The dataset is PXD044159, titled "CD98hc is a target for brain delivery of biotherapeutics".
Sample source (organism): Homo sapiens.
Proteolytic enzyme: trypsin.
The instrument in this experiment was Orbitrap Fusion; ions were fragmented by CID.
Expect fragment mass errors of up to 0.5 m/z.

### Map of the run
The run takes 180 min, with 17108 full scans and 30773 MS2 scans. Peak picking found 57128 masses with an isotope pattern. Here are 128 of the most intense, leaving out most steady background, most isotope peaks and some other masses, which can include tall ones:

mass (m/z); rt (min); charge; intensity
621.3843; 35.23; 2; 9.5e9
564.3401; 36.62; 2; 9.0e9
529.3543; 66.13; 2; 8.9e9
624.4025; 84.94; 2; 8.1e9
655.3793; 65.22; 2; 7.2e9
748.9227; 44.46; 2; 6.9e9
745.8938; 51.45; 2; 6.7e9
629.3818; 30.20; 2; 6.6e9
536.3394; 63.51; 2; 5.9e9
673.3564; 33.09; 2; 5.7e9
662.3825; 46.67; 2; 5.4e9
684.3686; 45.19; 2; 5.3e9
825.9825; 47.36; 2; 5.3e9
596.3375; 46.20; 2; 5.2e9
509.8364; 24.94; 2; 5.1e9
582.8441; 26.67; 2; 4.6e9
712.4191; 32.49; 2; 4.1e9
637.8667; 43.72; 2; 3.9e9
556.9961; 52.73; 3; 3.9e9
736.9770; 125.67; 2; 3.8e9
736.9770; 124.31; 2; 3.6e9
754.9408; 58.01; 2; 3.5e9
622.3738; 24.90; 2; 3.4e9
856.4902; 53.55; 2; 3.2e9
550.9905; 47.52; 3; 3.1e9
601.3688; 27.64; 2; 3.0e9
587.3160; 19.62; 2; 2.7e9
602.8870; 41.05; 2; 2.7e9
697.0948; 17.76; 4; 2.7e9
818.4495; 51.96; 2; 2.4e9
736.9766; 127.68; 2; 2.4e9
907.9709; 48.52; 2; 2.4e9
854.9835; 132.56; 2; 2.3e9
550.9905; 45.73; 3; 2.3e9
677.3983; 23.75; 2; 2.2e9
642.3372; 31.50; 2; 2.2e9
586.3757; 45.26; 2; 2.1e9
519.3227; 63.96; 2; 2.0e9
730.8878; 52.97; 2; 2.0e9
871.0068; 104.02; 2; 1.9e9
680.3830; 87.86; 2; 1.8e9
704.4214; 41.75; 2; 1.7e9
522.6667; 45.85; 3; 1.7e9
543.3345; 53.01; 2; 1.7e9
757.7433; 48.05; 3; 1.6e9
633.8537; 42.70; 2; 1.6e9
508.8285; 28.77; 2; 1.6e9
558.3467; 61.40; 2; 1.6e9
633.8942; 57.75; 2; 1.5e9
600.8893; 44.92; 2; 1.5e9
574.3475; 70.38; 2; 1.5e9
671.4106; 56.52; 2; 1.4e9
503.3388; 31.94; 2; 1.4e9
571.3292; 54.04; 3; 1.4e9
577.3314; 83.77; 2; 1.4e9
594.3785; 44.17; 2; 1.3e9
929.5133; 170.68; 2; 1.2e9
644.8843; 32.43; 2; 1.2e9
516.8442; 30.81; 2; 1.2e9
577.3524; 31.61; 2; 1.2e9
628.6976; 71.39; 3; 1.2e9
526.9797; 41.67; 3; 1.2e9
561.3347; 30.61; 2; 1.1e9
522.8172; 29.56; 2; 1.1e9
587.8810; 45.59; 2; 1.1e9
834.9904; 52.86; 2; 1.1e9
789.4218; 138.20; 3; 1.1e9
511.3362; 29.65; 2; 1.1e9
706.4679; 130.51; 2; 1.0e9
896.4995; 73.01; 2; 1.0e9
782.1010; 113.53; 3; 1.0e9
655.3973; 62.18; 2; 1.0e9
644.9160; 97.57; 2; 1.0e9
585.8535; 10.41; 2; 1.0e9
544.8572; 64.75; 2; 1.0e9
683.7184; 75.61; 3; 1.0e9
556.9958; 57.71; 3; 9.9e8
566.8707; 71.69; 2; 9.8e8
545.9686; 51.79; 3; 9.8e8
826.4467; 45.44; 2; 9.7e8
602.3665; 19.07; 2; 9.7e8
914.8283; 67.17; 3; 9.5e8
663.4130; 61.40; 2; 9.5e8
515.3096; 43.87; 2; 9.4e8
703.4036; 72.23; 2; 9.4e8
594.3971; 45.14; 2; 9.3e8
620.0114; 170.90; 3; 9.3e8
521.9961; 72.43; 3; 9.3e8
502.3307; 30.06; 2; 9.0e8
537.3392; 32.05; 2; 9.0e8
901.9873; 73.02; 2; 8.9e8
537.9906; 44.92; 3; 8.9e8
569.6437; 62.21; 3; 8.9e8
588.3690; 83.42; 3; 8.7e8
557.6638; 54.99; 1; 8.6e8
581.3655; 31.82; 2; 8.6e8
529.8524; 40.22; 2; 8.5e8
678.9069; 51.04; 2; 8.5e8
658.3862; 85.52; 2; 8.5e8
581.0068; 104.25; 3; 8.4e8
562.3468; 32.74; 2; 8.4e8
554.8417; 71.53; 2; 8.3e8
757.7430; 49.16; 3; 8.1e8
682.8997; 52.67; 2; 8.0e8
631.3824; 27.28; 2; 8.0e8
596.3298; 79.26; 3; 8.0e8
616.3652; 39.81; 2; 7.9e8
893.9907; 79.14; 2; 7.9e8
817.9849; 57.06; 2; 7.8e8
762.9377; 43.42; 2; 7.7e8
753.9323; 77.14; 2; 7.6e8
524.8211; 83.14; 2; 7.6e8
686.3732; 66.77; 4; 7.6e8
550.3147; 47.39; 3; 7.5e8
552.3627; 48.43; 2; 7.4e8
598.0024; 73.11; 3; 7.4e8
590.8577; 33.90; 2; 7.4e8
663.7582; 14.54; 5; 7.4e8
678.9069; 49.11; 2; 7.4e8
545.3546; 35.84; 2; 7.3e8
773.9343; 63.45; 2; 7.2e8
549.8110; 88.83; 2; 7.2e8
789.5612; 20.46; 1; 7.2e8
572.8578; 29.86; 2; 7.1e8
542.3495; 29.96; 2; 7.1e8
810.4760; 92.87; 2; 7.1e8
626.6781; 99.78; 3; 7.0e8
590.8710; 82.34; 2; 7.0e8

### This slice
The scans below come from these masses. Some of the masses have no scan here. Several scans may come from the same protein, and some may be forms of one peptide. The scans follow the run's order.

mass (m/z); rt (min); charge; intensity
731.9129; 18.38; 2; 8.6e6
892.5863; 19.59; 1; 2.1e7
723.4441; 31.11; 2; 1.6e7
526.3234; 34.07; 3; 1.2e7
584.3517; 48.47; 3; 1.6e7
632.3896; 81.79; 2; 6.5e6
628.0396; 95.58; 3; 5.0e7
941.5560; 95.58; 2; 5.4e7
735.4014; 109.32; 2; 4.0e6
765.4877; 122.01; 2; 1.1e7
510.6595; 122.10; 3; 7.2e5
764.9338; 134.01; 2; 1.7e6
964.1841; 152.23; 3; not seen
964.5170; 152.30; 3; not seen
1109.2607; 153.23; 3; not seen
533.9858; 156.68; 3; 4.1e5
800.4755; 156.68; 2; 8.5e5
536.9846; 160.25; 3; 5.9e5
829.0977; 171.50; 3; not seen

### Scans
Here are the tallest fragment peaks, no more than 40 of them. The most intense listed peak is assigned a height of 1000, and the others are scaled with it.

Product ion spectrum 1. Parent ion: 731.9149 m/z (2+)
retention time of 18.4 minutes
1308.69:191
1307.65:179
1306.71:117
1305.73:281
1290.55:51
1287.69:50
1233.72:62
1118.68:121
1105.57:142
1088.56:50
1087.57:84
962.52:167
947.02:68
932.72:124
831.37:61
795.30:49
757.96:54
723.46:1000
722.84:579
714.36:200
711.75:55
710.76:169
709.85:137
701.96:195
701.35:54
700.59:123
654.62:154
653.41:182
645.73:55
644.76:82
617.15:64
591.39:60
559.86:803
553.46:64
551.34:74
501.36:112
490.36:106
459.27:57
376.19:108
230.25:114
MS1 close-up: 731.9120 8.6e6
Likeliest peptide: [TMT6plex]-DRGQWTNK[TMT6plex], 95%
Protein: Sodium- and chloride-dependent betaine transporter (SLC6A12, P48065)
Ions assigned:
1308.69:191 = ?
1307.65:179 = ?
1306.71:117 = ?
1305.73:281 = ?
1290.55:51 = ?
1287.69:50 = ?
1233.72:62 = ?
1118.68:121 = y_7
1105.57:142 = ?
1088.56:50 = b_7 isotope
1087.57:84 = b_7
962.52:167 = y_6
947.02:68 = ?
932.72:124 = ?
831.37:61 = ?
795.30:49 = ?
757.96:54 = ?
723.46:1000 = ?
722.84:579 = prec-H2O^2+
714.36:200 = ?
711.75:55 = ?
710.76:169 = ?
709.85:137 = ?
701.96:195 = ?
701.35:54 = ?
700.59:123 = ?
654.62:154 = ?
653.41:182 = ?
645.73:55 = ?
644.76:82 = ?
617.15:64 = ?
591.39:60 = y_3
559.86:803 = y_7^2+
553.46:64 = ?
551.34:74 = ?
501.36:112 = b_2
490.36:106 = y_2
459.27:57 = ?
376.19:108 = y_1
230.25:114 = ?

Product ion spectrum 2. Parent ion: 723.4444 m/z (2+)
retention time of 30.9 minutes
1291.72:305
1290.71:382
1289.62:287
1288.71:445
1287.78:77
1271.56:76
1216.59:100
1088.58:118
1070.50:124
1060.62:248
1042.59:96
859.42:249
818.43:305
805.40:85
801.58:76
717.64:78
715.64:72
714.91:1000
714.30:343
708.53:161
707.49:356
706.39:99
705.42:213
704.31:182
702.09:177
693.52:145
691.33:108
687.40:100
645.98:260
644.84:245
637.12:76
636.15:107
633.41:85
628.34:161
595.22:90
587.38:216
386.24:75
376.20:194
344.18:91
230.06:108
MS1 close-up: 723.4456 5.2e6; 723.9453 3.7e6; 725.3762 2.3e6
Likeliest peptide: [TMT6plex]-RLENAGSLK[TMT6plex], 99%
Protein: Myosin light chain kinase, smooth muscle (MYLK, Q15746)
Ions assigned:
1291.72:305 = ?
1290.71:382 = ?
1289.62:287 = ?
1288.71:445 = ?
1287.78:77 = ?
1271.56:76 = ?
1216.59:100 = ?
1088.58:118 = ?
1070.50:124 = b_8
1060.62:248 = y_8
1042.59:96 = y_8-H2O or a_8
859.42:249 = ?
818.43:305 = y_6
805.40:85 = ?
801.58:76 = y_6-NH3
717.64:78 = ?
715.64:72 = ?
714.91:1000 = ?
714.30:343 = prec-H2O^2+
708.53:161 = ?
707.49:356 = ?
706.39:99 = ?
705.42:213 = ?
704.31:182 = y_5
702.09:177 = ?
693.52:145 = ?
691.33:108 = ?
687.40:100 = y_5-NH3
645.98:260 = ?
644.84:245 = ?
637.12:76 = ?
636.15:107 = ?
633.41:85 = y_4
628.34:161 = b_3
595.22:90 = ?
587.38:216 = ?
386.24:75 = b_1
376.20:194 = y_1
344.18:91 = ?
230.06:108 = ?

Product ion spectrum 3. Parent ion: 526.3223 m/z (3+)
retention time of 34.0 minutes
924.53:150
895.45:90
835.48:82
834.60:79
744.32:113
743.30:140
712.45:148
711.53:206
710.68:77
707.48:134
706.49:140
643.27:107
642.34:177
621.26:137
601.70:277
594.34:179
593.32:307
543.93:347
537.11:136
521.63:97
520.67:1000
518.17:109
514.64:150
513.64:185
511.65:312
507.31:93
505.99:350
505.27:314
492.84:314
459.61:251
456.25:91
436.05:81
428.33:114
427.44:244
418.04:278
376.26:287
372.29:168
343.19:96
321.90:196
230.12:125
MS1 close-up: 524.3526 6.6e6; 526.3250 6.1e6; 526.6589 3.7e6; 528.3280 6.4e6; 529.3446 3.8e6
Likeliest peptide: [TMT6plex]-ILHIQTHEK[TMT6plex], 99%
Protein: Antiviral innate immune response receptor RIG-I (RIGI, O95786)
Ions assigned:
924.53:150 = ?
895.45:90 = ?
835.48:82 = ?
834.60:79 = b_5
744.32:113 = ?
743.30:140 = y_4
712.45:148 = ?
711.53:206 = ?
710.68:77 = ?
707.48:134 = ?
706.49:140 = b_4
643.27:107 = ?
642.34:177 = y_3
621.26:137 = ?
601.70:277 = ?
594.34:179 = ?
593.32:307 = b_3
543.93:347 = ?
537.11:136 = b_7^2+
521.63:97 = ?
520.67:1000 = prec-H2O^3+
518.17:109 = ?
514.64:150 = ?
513.64:185 = ?
511.65:312 = ?
507.31:93 = ?
505.99:350 = ?
505.27:314 = y_2
492.84:314 = y_6^2+
459.61:251 = ?
456.25:91 = b_2
436.05:81 = ?
428.33:114 = ?
427.44:244 = ?
418.04:278 = b_5^2+
376.26:287 = y_1
372.29:168 = y_4^2+
343.19:96 = b_1
321.90:196 = y_3^2+
230.12:125 = ?

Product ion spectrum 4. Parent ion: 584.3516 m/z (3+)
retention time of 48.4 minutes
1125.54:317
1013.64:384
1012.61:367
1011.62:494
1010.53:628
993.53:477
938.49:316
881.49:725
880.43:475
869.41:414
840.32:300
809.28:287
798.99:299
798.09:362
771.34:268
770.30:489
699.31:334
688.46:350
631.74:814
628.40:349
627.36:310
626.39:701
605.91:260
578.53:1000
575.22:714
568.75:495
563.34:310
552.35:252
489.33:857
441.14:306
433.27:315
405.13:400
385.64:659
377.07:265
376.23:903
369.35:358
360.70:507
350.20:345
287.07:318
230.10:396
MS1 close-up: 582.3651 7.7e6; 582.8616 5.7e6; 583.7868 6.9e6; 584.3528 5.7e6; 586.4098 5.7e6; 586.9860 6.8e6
Likeliest peptide: [TMT6plex]-GNGLQAVQQHIK[TMT6plex], 99%
Protein: Spectrin beta chain, non-erythrocytic 4 (SPTBN4, Q9H254)
Ions assigned:
1125.54:317 = b_9
1013.64:384 = ?
1012.61:367 = ?
1011.62:494 = ?
1010.53:628 = ?
993.53:477 = ?
938.49:316 = ?
881.49:725 = ?
880.43:475 = ?
869.41:414 = b_7
840.32:300 = ?
809.28:287 = ?
798.99:299 = ?
798.09:362 = ?
771.34:268 = b_6 isotope
770.30:489 = b_6
699.31:334 = b_5
688.46:350 = b_11^2+
631.74:814 = b_10^2+
628.40:349 = ?
627.36:310 = y_3 isotope
626.39:701 = y_3
605.91:260 = ?
578.53:1000 = prec-H2O^3+
575.22:714 = ?
568.75:495 = ?
563.34:310 = b_9^2+
552.35:252 = ?
489.33:857 = y_2
441.14:306 = ?
433.27:315 = ?
405.13:400 = ?
385.64:659 = b_6^2+
377.07:265 = y_1 isotope
376.23:903 = y_1
369.35:358 = ?
360.70:507 = ?
350.20:345 = ?
287.07:318 = b_1
230.10:396 = ?

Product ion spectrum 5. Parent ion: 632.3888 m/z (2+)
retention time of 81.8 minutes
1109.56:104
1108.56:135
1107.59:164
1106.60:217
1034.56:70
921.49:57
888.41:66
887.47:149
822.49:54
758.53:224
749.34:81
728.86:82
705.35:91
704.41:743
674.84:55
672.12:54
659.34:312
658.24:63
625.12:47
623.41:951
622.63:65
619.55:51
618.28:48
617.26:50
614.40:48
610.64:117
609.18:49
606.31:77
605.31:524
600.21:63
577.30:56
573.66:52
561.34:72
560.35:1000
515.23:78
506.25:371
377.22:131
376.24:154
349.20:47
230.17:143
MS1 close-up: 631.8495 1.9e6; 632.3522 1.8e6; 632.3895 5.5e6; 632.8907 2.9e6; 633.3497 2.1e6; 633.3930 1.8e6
Likeliest peptide: [TMT6plex]-FEVVPSK[TMT6plex], 99%
Protein: Probable bifunctional dTTP/UTP pyrophosphatase/methyltransferase protein (ASMTL, O95671)
Ions assigned:
1109.56:104 = ?
1108.56:135 = ?
1107.59:164 = ?
1106.60:217 = ?
1034.56:70 = ?
921.49:57 = ?
888.41:66 = ?
887.47:149 = y_6
822.49:54 = ?
758.53:224 = y_5
749.34:81 = ?
728.86:82 = ?
705.35:91 = b_4 isotope
704.41:743 = b_4
674.84:55 = ?
672.12:54 = ?
659.34:312 = y_4
658.24:63 = ?
625.12:47 = ?
623.41:951 = prec-H2O^2+
622.63:65 = ?
619.55:51 = ?
618.28:48 = ?
617.26:50 = ?
614.40:48 = ?
610.64:117 = ?
609.18:49 = ?
606.31:77 = b_3 isotope
605.31:524 = b_3
600.21:63 = ?
577.30:56 = a_3
573.66:52 = ?
561.34:72 = y_3 isotope
560.35:1000 = y_3
515.23:78 = ?
506.25:371 = b_2
377.22:131 = b_1
376.24:154 = y_1
349.20:47 = a_1
230.17:143 = ?

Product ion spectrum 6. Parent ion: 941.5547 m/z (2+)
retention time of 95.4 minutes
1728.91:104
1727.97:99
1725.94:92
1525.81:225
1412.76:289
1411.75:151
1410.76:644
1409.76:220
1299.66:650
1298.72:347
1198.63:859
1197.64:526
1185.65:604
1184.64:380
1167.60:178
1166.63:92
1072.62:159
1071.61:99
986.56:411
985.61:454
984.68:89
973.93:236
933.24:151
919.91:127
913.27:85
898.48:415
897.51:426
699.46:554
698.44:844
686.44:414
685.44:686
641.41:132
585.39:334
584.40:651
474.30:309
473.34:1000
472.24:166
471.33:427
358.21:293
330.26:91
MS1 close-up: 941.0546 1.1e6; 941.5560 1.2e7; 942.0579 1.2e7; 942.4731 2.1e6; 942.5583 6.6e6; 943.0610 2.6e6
Likeliest peptide: [TMT6plex]-QLITPDSSLPQPK[TMT6plex], 99%
Protein: Sodium- and chloride-dependent betaine transporter (SLC6A12, P48065)
Ions assigned:
1728.91:104 = ?
1727.97:99 = ?
1725.94:92 = ?
1525.81:225 = ?
1412.76:289 = ?
1411.75:151 = y_11
1410.76:644 = ?
1409.76:220 = b_11
1299.66:650 = ?
1298.72:347 = y_10
1198.63:859 = ?
1197.64:526 = y_9
1185.65:604 = ?
1184.64:380 = b_9
1167.60:178 = b_9-NH3
1166.63:92 = b_9-H2O
1072.62:159 = ?
1071.61:99 = b_8
986.56:411 = ?
985.61:454 = y_7
984.68:89 = b_7
973.93:236 = ?
933.24:151 = ?
919.91:127 = ?
913.27:85 = ?
898.48:415 = ?
897.51:426 = b_6
699.46:554 = ?
698.44:844 = y_4
686.44:414 = ?
685.44:686 = b_4
641.41:132 = ?
585.39:334 = b_3 isotope
584.40:651 = b_3
474.30:309 = y_2 isotope
473.34:1000 = y_2
472.24:166 = b_2 isotope
471.33:427 = b_2
358.21:293 = b_1
330.26:91 = a_1

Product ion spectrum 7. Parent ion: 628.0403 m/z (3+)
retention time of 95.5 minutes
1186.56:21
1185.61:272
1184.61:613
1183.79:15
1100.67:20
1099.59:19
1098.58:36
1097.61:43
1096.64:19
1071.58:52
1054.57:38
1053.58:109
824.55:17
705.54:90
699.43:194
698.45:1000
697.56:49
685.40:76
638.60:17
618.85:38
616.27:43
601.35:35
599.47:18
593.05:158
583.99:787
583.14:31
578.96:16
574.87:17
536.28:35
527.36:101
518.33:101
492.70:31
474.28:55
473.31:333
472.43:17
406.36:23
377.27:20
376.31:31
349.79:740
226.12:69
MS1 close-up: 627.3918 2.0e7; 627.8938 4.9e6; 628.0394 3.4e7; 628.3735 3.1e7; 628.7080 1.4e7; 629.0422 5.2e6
The same neutral mass as scan 6, at another charge and at about the same time. Shared peaks include scan 6's b_4, b_8, b_9, y_2 and y_4.
Likeliest peptide: [TMT6plex]-QLITPDSSLPQPK[TMT6plex], 99%
Protein: Sodium- and chloride-dependent betaine transporter (SLC6A12, P48065)
Ions assigned:
1186.56:21 = ?
1185.61:272 = b_9 isotope
1184.61:613 = b_9
1183.79:15 = ?
1100.67:20 = y_8
1099.59:19 = ?
1098.58:36 = ?
1097.61:43 = ?
1096.64:19 = ?
1071.58:52 = b_8
1054.57:38 = ?
1053.58:109 = b_8-H2O
824.55:17 = ?
705.54:90 = b_11^2+
699.43:194 = y_4 isotope
698.45:1000 = y_4
697.56:49 = y_11-H2O^2+
685.40:76 = b_4
638.60:17 = ?
618.85:38 = ?
616.27:43 = ?
601.35:35 = y_3
599.47:18 = ?
593.05:158 = b_9^2+
583.99:787 = b_9-H2O^2+
583.14:31 = ?
578.96:16 = ?
574.87:17 = ?
536.28:35 = b_8^2+
527.36:101 = b_8-H2O^2+
518.33:101 = ?
492.70:31 = b_7^2+
474.28:55 = y_2 isotope
473.31:333 = y_2
472.43:17 = ?
406.36:23 = y_5^2+
377.27:20 = ?
376.31:31 = y_1
349.79:740 = y_4^2+
226.12:69 = ?

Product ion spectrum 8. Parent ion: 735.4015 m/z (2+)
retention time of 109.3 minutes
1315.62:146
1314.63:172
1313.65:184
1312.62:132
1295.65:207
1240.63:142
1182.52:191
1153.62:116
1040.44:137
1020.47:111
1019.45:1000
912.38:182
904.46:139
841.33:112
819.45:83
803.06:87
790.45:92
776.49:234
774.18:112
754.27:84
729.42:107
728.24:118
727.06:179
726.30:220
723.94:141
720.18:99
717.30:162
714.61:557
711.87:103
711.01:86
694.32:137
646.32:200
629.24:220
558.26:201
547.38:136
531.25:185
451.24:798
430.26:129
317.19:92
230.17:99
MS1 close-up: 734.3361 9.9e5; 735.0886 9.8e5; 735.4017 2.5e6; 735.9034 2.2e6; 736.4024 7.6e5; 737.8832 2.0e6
Likeliest peptide: [TMT6plex]-SLQAFQDYIR, 99%
Protein: Antiviral innate immune response receptor RIG-I (RIGI, O95786)
Ions assigned:
1315.62:146 = ?
1314.63:172 = ?
1313.65:184 = ?
1312.62:132 = ?
1295.65:207 = b_9
1240.63:142 = ?
1182.52:191 = b_8
1153.62:116 = y_9
1040.44:137 = y_8
1020.47:111 = b_7 isotope
1019.45:1000 = b_7
912.38:182 = y_7
904.46:139 = b_6
841.33:112 = y_6
819.45:83 = ?
803.06:87 = ?
790.45:92 = ?
776.49:234 = b_5
774.18:112 = ?
754.27:84 = ?
729.42:107 = ?
728.24:118 = ?
727.06:179 = ?
726.30:220 = prec-H2O^2+
723.94:141 = ?
720.18:99 = ?
717.30:162 = ?
714.61:557 = ?
711.87:103 = ?
711.01:86 = ?
694.32:137 = y_5
646.32:200 = ?
629.24:220 = b_4
558.26:201 = b_3
547.38:136 = ?
531.25:185 = ?
451.24:798 = y_3
430.26:129 = b_2
317.19:92 = b_1
230.17:99 = ?

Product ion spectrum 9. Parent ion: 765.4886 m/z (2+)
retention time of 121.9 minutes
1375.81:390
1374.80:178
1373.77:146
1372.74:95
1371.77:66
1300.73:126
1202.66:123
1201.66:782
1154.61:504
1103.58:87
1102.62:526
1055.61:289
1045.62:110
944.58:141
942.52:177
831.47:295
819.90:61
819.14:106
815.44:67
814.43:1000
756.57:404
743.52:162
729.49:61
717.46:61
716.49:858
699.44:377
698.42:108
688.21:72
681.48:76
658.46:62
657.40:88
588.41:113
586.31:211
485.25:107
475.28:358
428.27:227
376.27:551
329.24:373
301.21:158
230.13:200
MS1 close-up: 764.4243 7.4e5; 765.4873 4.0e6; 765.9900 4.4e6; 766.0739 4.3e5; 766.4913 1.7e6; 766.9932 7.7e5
Likeliest peptide: [TMT6plex]-VVGTIDQLVK[TMT6plex], 99%
Protein: SURP and G-patch domain-containing protein 2 (SUGP2, Q8IX01)
Ions assigned:
1375.81:390 = ?
1374.80:178 = ?
1373.77:146 = ?
1372.74:95 = ?
1371.77:66 = ?
1300.73:126 = ?
1202.66:123 = y_9 isotope
1201.66:782 = y_9
1154.61:504 = b_9
1103.58:87 = y_8 isotope
1102.62:526 = y_8
1055.61:289 = b_8
1045.62:110 = y_7
944.58:141 = y_6
942.52:177 = b_7
831.47:295 = y_5
819.90:61 = ?
819.14:106 = ?
815.44:67 = b_6 isotope
814.43:1000 = b_6
756.57:404 = prec-H2O^2+
743.52:162 = ?
729.49:61 = ?
717.46:61 = y_4 isotope
716.49:858 = y_4
699.44:377 = b_5
698.42:108 = y_4-H2O
688.21:72 = ?
681.48:76 = b_5-H2O
658.46:62 = ?
657.40:88 = ?
588.41:113 = y_3
586.31:211 = b_4
485.25:107 = b_3
475.28:358 = y_2
428.27:227 = b_2
376.27:551 = y_1
329.24:373 = b_1
301.21:158 = a_1
230.13:200 = ?

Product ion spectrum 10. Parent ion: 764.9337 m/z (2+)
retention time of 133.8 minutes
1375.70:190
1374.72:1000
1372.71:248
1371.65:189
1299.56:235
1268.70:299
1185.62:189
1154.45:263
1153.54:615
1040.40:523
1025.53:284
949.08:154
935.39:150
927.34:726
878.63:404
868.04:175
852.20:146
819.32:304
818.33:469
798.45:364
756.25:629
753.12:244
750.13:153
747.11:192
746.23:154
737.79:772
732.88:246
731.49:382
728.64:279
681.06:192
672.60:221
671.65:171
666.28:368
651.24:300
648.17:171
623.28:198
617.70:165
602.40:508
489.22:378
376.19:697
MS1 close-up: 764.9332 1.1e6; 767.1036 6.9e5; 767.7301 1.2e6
Likeliest peptide: [TMT6plex]-NC[Carbamidomethyl]FFEIIK[TMT6plex], 99%
Protein: SURP and G-patch domain-containing protein 2 (SUGP2, Q8IX01)
Ions assigned:
1375.70:190 = ?
1374.72:1000 = ?
1372.71:248 = ?
1371.65:189 = ?
1299.56:235 = ?
1268.70:299 = ?
1185.62:189 = y_7
1154.45:263 = b_7 isotope
1153.54:615 = b_7
1040.40:523 = b_6
1025.53:284 = y_6
949.08:154 = ?
935.39:150 = ?
927.34:726 = b_5
878.63:404 = y_5
868.04:175 = ?
852.20:146 = ?
819.32:304 = ?
818.33:469 = ?
798.45:364 = b_4
756.25:629 = prec-H2O^2+
753.12:244 = ?
750.13:153 = ?
747.11:192 = ?
746.23:154 = ?
737.79:772 = ?
732.88:246 = ?
731.49:382 = y_4
728.64:279 = ?
681.06:192 = ?
672.60:221 = ?
671.65:171 = ?
666.28:368 = ?
651.24:300 = b_3
648.17:171 = ?
623.28:198 = a_3
617.70:165 = ?
602.40:508 = y_3
489.22:378 = y_2
376.19:697 = y_1

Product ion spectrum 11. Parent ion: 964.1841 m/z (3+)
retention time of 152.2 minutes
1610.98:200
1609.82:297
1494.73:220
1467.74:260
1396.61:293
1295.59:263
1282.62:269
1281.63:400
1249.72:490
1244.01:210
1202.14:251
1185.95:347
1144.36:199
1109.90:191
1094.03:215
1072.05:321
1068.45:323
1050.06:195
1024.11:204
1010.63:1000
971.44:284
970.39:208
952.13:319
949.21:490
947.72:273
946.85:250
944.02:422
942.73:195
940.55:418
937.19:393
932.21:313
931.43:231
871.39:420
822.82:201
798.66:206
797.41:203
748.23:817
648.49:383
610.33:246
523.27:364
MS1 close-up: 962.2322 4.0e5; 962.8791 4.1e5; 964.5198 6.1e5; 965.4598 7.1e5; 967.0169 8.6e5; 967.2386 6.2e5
Likeliest peptide: [TMT6plex]-ASENPVLQNIQADPTIVC[Carbamidomethyl]TSFK[TMT6plex], 90%
Protein: Peptidylprolyl isomerase domain and WD repeat-containing protein 1 (PPWD1, Q96BP3)
Ions assigned:
1610.98:200 = b_13 isotope
1609.82:297 = b_13
1494.73:220 = b_12
1467.74:260 = y_11
1396.61:293 = y_10
1295.59:263 = b_10 or y_21^2+
1282.62:269 = y_9 isotope
1281.63:400 = y_9
1249.72:490 = ?
1244.01:210 = ?
1202.14:251 = ?
1185.95:347 = ?
1144.36:199 = ?
1109.90:191 = ?
1094.03:215 = ?
1072.05:321 = ?
1068.45:323 = b_8
1050.06:195 = ?
1024.11:204 = ?
1010.63:1000 = b_17^2+
971.44:284 = ?
970.39:208 = y_6
952.13:319 = b_16-H2O^2+
949.21:490 = ?
947.72:273 = ?
946.85:250 = ?
944.02:422 = ?
942.73:195 = ?
940.55:418 = b_7
937.19:393 = ?
932.21:313 = ?
931.43:231 = ?
871.39:420 = y_5
822.82:201 = ?
798.66:206 = y_12^2+
797.41:203 = ?
748.23:817 = b_12^2+
648.49:383 = b_10^2+
610.33:246 = y_3
523.27:364 = y_2

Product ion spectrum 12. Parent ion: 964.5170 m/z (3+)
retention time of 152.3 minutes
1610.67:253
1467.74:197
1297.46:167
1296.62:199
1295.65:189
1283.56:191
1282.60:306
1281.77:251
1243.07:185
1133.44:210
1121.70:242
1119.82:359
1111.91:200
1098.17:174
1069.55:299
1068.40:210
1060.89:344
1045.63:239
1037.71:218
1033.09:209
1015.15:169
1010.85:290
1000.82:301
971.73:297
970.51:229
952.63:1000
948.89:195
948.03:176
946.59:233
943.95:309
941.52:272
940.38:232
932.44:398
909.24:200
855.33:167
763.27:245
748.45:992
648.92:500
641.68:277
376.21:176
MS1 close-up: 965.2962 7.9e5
Likeliest peptide: [TMT6plex]-ASENPVLQ[Deamidated]NIQADPTIVC[Carbamidomethyl]TSFK[TMT6plex], 35%; or [TMT6plex]-ASEN[Deamidated]PVLQNIQADPTIVC[Carbamidomethyl]TSFK[TMT6plex], 30%; or [TMT6plex]-ASENPVLQN[Deamidated]IQADPTIVC[Carbamidomethyl]TSFK[TMT6plex], 10%
Same sequence; the site is what is uncertain.
Protein: Peptidylprolyl isomerase domain and WD repeat-containing protein 1 (PPWD1, Q96BP3), if the peptide is right
Ions assigned, assuming the first:
1610.67:253 = b_13
1467.74:197 = y_11
1297.46:167 = b_10 isotope
1296.62:199 = b_10
1295.65:189 = ?
1283.56:191 = ?
1282.60:306 = ?
1281.77:251 = y_9
1243.07:185 = ?
1133.44:210 = ?
1121.70:242 = ?
1119.82:359 = ?
1111.91:200 = ?
1098.17:174 = ?
1069.55:299 = b_8
1068.40:210 = ?
1060.89:344 = ?
1045.63:239 = ?
1037.71:218 = ?
1033.09:209 = y_16^2+
1015.15:169 = ?
1010.85:290 = b_17^2+
1000.82:301 = ?
971.73:297 = ?
970.51:229 = y_6
952.63:1000 = b_16-H2O^2+
948.89:195 = ?
948.03:176 = ?
946.59:233 = ?
943.95:309 = ?
941.52:272 = ?
940.38:232 = b_7
932.44:398 = ?
909.24:200 = ?
855.33:167 = y_13^2+
763.27:245 = ?
748.45:992 = b_12^2+
648.92:500 = b_10^2+
641.68:277 = y_9^2+
376.21:176 = y_1

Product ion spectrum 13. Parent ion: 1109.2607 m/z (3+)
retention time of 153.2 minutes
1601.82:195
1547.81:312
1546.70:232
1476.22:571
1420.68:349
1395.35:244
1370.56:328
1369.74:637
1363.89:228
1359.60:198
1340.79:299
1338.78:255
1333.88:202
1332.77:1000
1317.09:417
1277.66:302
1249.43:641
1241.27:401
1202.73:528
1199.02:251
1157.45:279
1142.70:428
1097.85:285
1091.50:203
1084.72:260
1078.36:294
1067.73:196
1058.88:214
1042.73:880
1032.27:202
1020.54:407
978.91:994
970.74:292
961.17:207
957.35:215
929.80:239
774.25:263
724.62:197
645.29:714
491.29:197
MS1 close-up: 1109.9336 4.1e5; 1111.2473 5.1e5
Likeliest peptide: [TMT6plex]-SVNDQ[Deamidated]PSGNLPFLK[TMT6plex]PDDIQYFDK[TMT6plex], 40%; or [TMT6plex]-SVNDQPSGN[Deamidated]LPFLK[TMT6plex]PDDIQYFDK[TMT6plex], 20%; or [TMT6plex]-SVNDQPSGNLPFLK[TMT6plex]PDDIQYFDK[TMT6plex] picked at isotope +1, 10%; or [TMT6plex]-SVN[Deamidated]DQPSGNLPFLK[TMT6plex]PDDIQYFDK[TMT6plex], 10%
Protein: Splicing factor 3B subunit 1 (SF3B1, O75533), if the peptide is right
Ions assigned, assuming the first:
1601.82:195 = ?
1547.81:312 = ?
1546.70:232 = ?
1476.22:571 = b_22^2+
1420.68:349 = ?
1395.35:244 = ?
1370.56:328 = y_9 isotope
1369.74:637 = y_9
1363.89:228 = ?
1359.60:198 = ?
1340.79:299 = ?
1338.78:255 = ?
1333.88:202 = ?
1332.77:1000 = ?
1317.09:417 = ?
1277.66:302 = ?
1249.43:641 = ?
1241.27:401 = ?
1202.73:528 = ?
1199.02:251 = b_18^2+
1157.45:279 = y_7
1142.70:428 = b_17^2+
1097.85:285 = ?
1091.50:203 = ?
1084.72:260 = ?
1078.36:294 = ?
1067.73:196 = ?
1058.88:214 = ?
1042.73:880 = y_13^2+ or y_6
1032.27:202 = ?
1020.54:407 = ?
978.91:994 = b_14^2+
970.74:292 = ?
961.17:207 = ?
957.35:215 = ?
929.80:239 = ?
774.25:263 = b_5
724.62:197 = ?
645.29:714 = b_4
491.29:197 = y_2

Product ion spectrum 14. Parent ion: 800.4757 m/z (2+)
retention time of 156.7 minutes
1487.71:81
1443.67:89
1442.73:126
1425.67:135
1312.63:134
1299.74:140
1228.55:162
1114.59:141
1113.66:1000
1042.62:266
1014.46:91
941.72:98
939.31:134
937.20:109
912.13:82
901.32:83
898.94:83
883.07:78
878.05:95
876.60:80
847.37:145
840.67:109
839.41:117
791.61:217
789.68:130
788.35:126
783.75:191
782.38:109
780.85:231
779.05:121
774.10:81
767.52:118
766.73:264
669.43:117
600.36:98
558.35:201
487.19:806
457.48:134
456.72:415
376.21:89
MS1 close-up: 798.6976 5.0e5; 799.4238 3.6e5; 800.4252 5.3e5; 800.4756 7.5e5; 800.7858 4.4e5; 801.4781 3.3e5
Likeliest peptide: [TMT6plex]-AADAPFVINAIIR, 99%
Protein: Transmembrane protein 231 (TMEM231, Q9H6L2)
Ions assigned:
1487.71:81 = ?
1443.67:89 = ?
1442.73:126 = ?
1425.67:135 = b_12
1312.63:134 = b_11
1299.74:140 = y_12
1228.55:162 = y_11
1114.59:141 = y_10 isotope
1113.66:1000 = y_10
1042.62:266 = y_9
1014.46:91 = b_8
941.72:98 = ?
939.31:134 = ?
937.20:109 = ?
912.13:82 = ?
901.32:83 = b_7
898.94:83 = ?
883.07:78 = ?
878.05:95 = ?
876.60:80 = ?
847.37:145 = ?
840.67:109 = ?
839.41:117 = ?
791.61:217 = prec-H2O^2+
789.68:130 = ?
788.35:126 = ?
783.75:191 = ?
782.38:109 = ?
780.85:231 = ?
779.05:121 = ?
774.10:81 = ?
767.52:118 = ?
766.73:264 = ?
669.43:117 = ?
600.36:98 = ?
558.35:201 = b_4
487.19:806 = b_3
457.48:134 = ?
456.72:415 = ?
376.21:89 = ?

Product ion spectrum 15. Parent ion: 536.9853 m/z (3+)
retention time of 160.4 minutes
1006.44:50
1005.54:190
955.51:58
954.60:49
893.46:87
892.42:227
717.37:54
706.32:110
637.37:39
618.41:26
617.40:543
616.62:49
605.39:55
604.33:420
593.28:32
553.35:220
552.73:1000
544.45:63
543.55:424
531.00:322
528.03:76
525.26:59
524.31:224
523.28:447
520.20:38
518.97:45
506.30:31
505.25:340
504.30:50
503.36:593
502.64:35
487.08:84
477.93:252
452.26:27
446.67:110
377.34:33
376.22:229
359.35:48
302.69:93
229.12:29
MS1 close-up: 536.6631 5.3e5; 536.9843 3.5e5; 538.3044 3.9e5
Likeliest peptide: [TMT6plex]-FSELWIVEK[TMT6plex], 99%
Protein: Antiviral innate immune response receptor RIG-I (RIGI, O95786)
Ions assigned:
1006.44:50 = b_6 isotope
1005.54:190 = b_6
955.51:58 = ?
954.60:49 = ?
893.46:87 = b_5 isotope
892.42:227 = b_5
717.37:54 = y_4
706.32:110 = b_4
637.37:39 = ?
618.41:26 = ?
617.40:543 = ?
616.62:49 = ?
605.39:55 = y_3 isotope
604.33:420 = y_3
593.28:32 = b_3
553.35:220 = ?
552.73:1000 = b_7^2+
544.45:63 = ?
543.55:424 = ?
531.00:322 = prec-H2O^3+
528.03:76 = ?
525.26:59 = ?
524.31:224 = ?
523.28:447 = ?
520.20:38 = ?
518.97:45 = ?
506.30:31 = y_2 isotope
505.25:340 = y_2
504.30:50 = ?
503.36:593 = b_6^2+
502.64:35 = ?
487.08:84 = ?
477.93:252 = ?
452.26:27 = y_5^2+
446.67:110 = b_5^2+
377.34:33 = y_1 isotope
376.22:229 = y_1
359.35:48 = ?
302.69:93 = y_3^2+
229.12:29 = ?

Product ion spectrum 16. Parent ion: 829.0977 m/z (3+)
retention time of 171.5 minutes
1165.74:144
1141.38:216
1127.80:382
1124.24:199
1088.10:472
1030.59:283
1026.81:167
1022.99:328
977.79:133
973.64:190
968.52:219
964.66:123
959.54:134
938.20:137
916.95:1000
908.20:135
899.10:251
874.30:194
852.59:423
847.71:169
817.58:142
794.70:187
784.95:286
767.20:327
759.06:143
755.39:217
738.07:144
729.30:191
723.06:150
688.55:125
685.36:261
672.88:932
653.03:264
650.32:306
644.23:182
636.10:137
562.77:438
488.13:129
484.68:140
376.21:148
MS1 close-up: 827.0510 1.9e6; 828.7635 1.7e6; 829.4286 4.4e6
Likeliest peptide: FYDNIEDMIGYRPWPLVK[TMT6plex], 99%
Protein: Sodium- and chloride-dependent betaine transporter (SLC6A12, P48065)
Ions assigned:
1165.74:144 = ?
1141.38:216 = b_9
1127.80:382 = ?
1124.24:199 = ?
1088.10:472 = y_16^2+
1030.59:283 = y_15^2+
1026.81:167 = ?
1022.99:328 = ?
977.79:133 = ?
973.64:190 = y_14^2+
968.52:219 = y_6
964.66:123 = ?
959.54:134 = ?
938.20:137 = ?
916.95:1000 = y_13^2+
908.20:135 = ?
899.10:251 = ?
874.30:194 = ?
852.59:423 = y_12^2+
847.71:169 = ?
817.58:142 = ?
794.70:187 = ?
784.95:286 = ?
767.20:327 = ?
759.06:143 = ?
755.39:217 = ?
738.07:144 = ?
729.30:191 = y_10^2+
723.06:150 = ?
688.55:125 = ?
685.36:261 = y_4
672.88:932 = y_9^2+
653.03:264 = ?
650.32:306 = ?
644.23:182 = ?
636.10:137 = b_5-NH3
562.77:438 = ?
488.13:129 = ?
484.68:140 = y_6^2+
376.21:148 = y_1

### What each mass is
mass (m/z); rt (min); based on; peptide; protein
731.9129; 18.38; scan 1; [TMT6plex]-DRGQWTNK[TMT6plex]; SLC6A12
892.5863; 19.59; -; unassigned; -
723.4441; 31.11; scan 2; [TMT6plex]-RLENAGSLK[TMT6plex]; MYLK
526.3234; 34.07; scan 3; [TMT6plex]-ILHIQTHEK[TMT6plex]; RIGI
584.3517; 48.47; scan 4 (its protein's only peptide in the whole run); [TMT6plex]-GNGLQAVQQHIK[TMT6plex]; SPTBN4 (rests on one peptide)
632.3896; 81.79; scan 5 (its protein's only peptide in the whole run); [TMT6plex]-FEVVPSK[TMT6plex]; ASMTL (rests on one peptide)
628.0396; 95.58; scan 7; [TMT6plex]-QLITPDSSLPQPK[TMT6plex]; SLC6A12
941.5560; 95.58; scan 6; [TMT6plex]-QLITPDSSLPQPK[TMT6plex]; SLC6A12
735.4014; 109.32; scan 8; [TMT6plex]-SLQAFQDYIR; RIGI
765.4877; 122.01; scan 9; [TMT6plex]-VVGTIDQLVK[TMT6plex]; SUGP2
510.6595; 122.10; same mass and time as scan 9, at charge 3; [TMT6plex]-VVGTIDQLVK[TMT6plex]; SUGP2
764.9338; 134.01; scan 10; [TMT6plex]-NC[Carbamidomethyl]FFEIIK[TMT6plex]; SUGP2
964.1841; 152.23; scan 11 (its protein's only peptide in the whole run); [TMT6plex]-ASENPVLQNIQADPTIVC[Carbamidomethyl]TSFK[TMT6plex]; PPWD1 (rests on one peptide)
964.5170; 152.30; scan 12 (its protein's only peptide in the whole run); [TMT6plex]-ASENPVLQ[Deamidated]NIQADPTIVC[Carbamidomethyl]TSFK[TMT6plex] (only a guess); PPWD1, if the peptide is right (rests on one peptide)
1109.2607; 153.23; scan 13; [TMT6plex]-SVNDQ[Deamidated]PSGNLPFLK[TMT6plex]PDDIQYFDK[TMT6plex] (only a guess); SF3B1, if the peptide is right
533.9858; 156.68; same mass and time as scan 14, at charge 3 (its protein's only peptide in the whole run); [TMT6plex]-AADAPFVINAIIR; TMEM231 (rests on one peptide)
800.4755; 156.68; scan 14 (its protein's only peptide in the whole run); [TMT6plex]-AADAPFVINAIIR; TMEM231 (rests on one peptide)
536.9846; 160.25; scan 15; [TMT6plex]-FSELWIVEK[TMT6plex]; RIGI
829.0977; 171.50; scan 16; FYDNIEDMIGYRPWPLVK[TMT6plex]; SLC6A12

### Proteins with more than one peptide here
- Scans 1, 6, 7 and 16: 3 peptides of Sodium- and chloride-dependent betaine transporter (SLC6A12, P48065). These scans cover residues 35-42, 481-498 and 571-583 of its 614 residues.
- Scans 3, 8 and 15: 3 peptides of Antiviral innate immune response receptor RIG-I (RIGI, O95786). These scans cover residues 8-17, 182-190 and 780-788 of its 925 residues.
- Scans 9 and 10: 2 peptides of SURP and G-patch domain-containing protein 2 (SUGP2, Q8IX01). These scans cover residues 416-423 and 586-595 of its 1082 residues.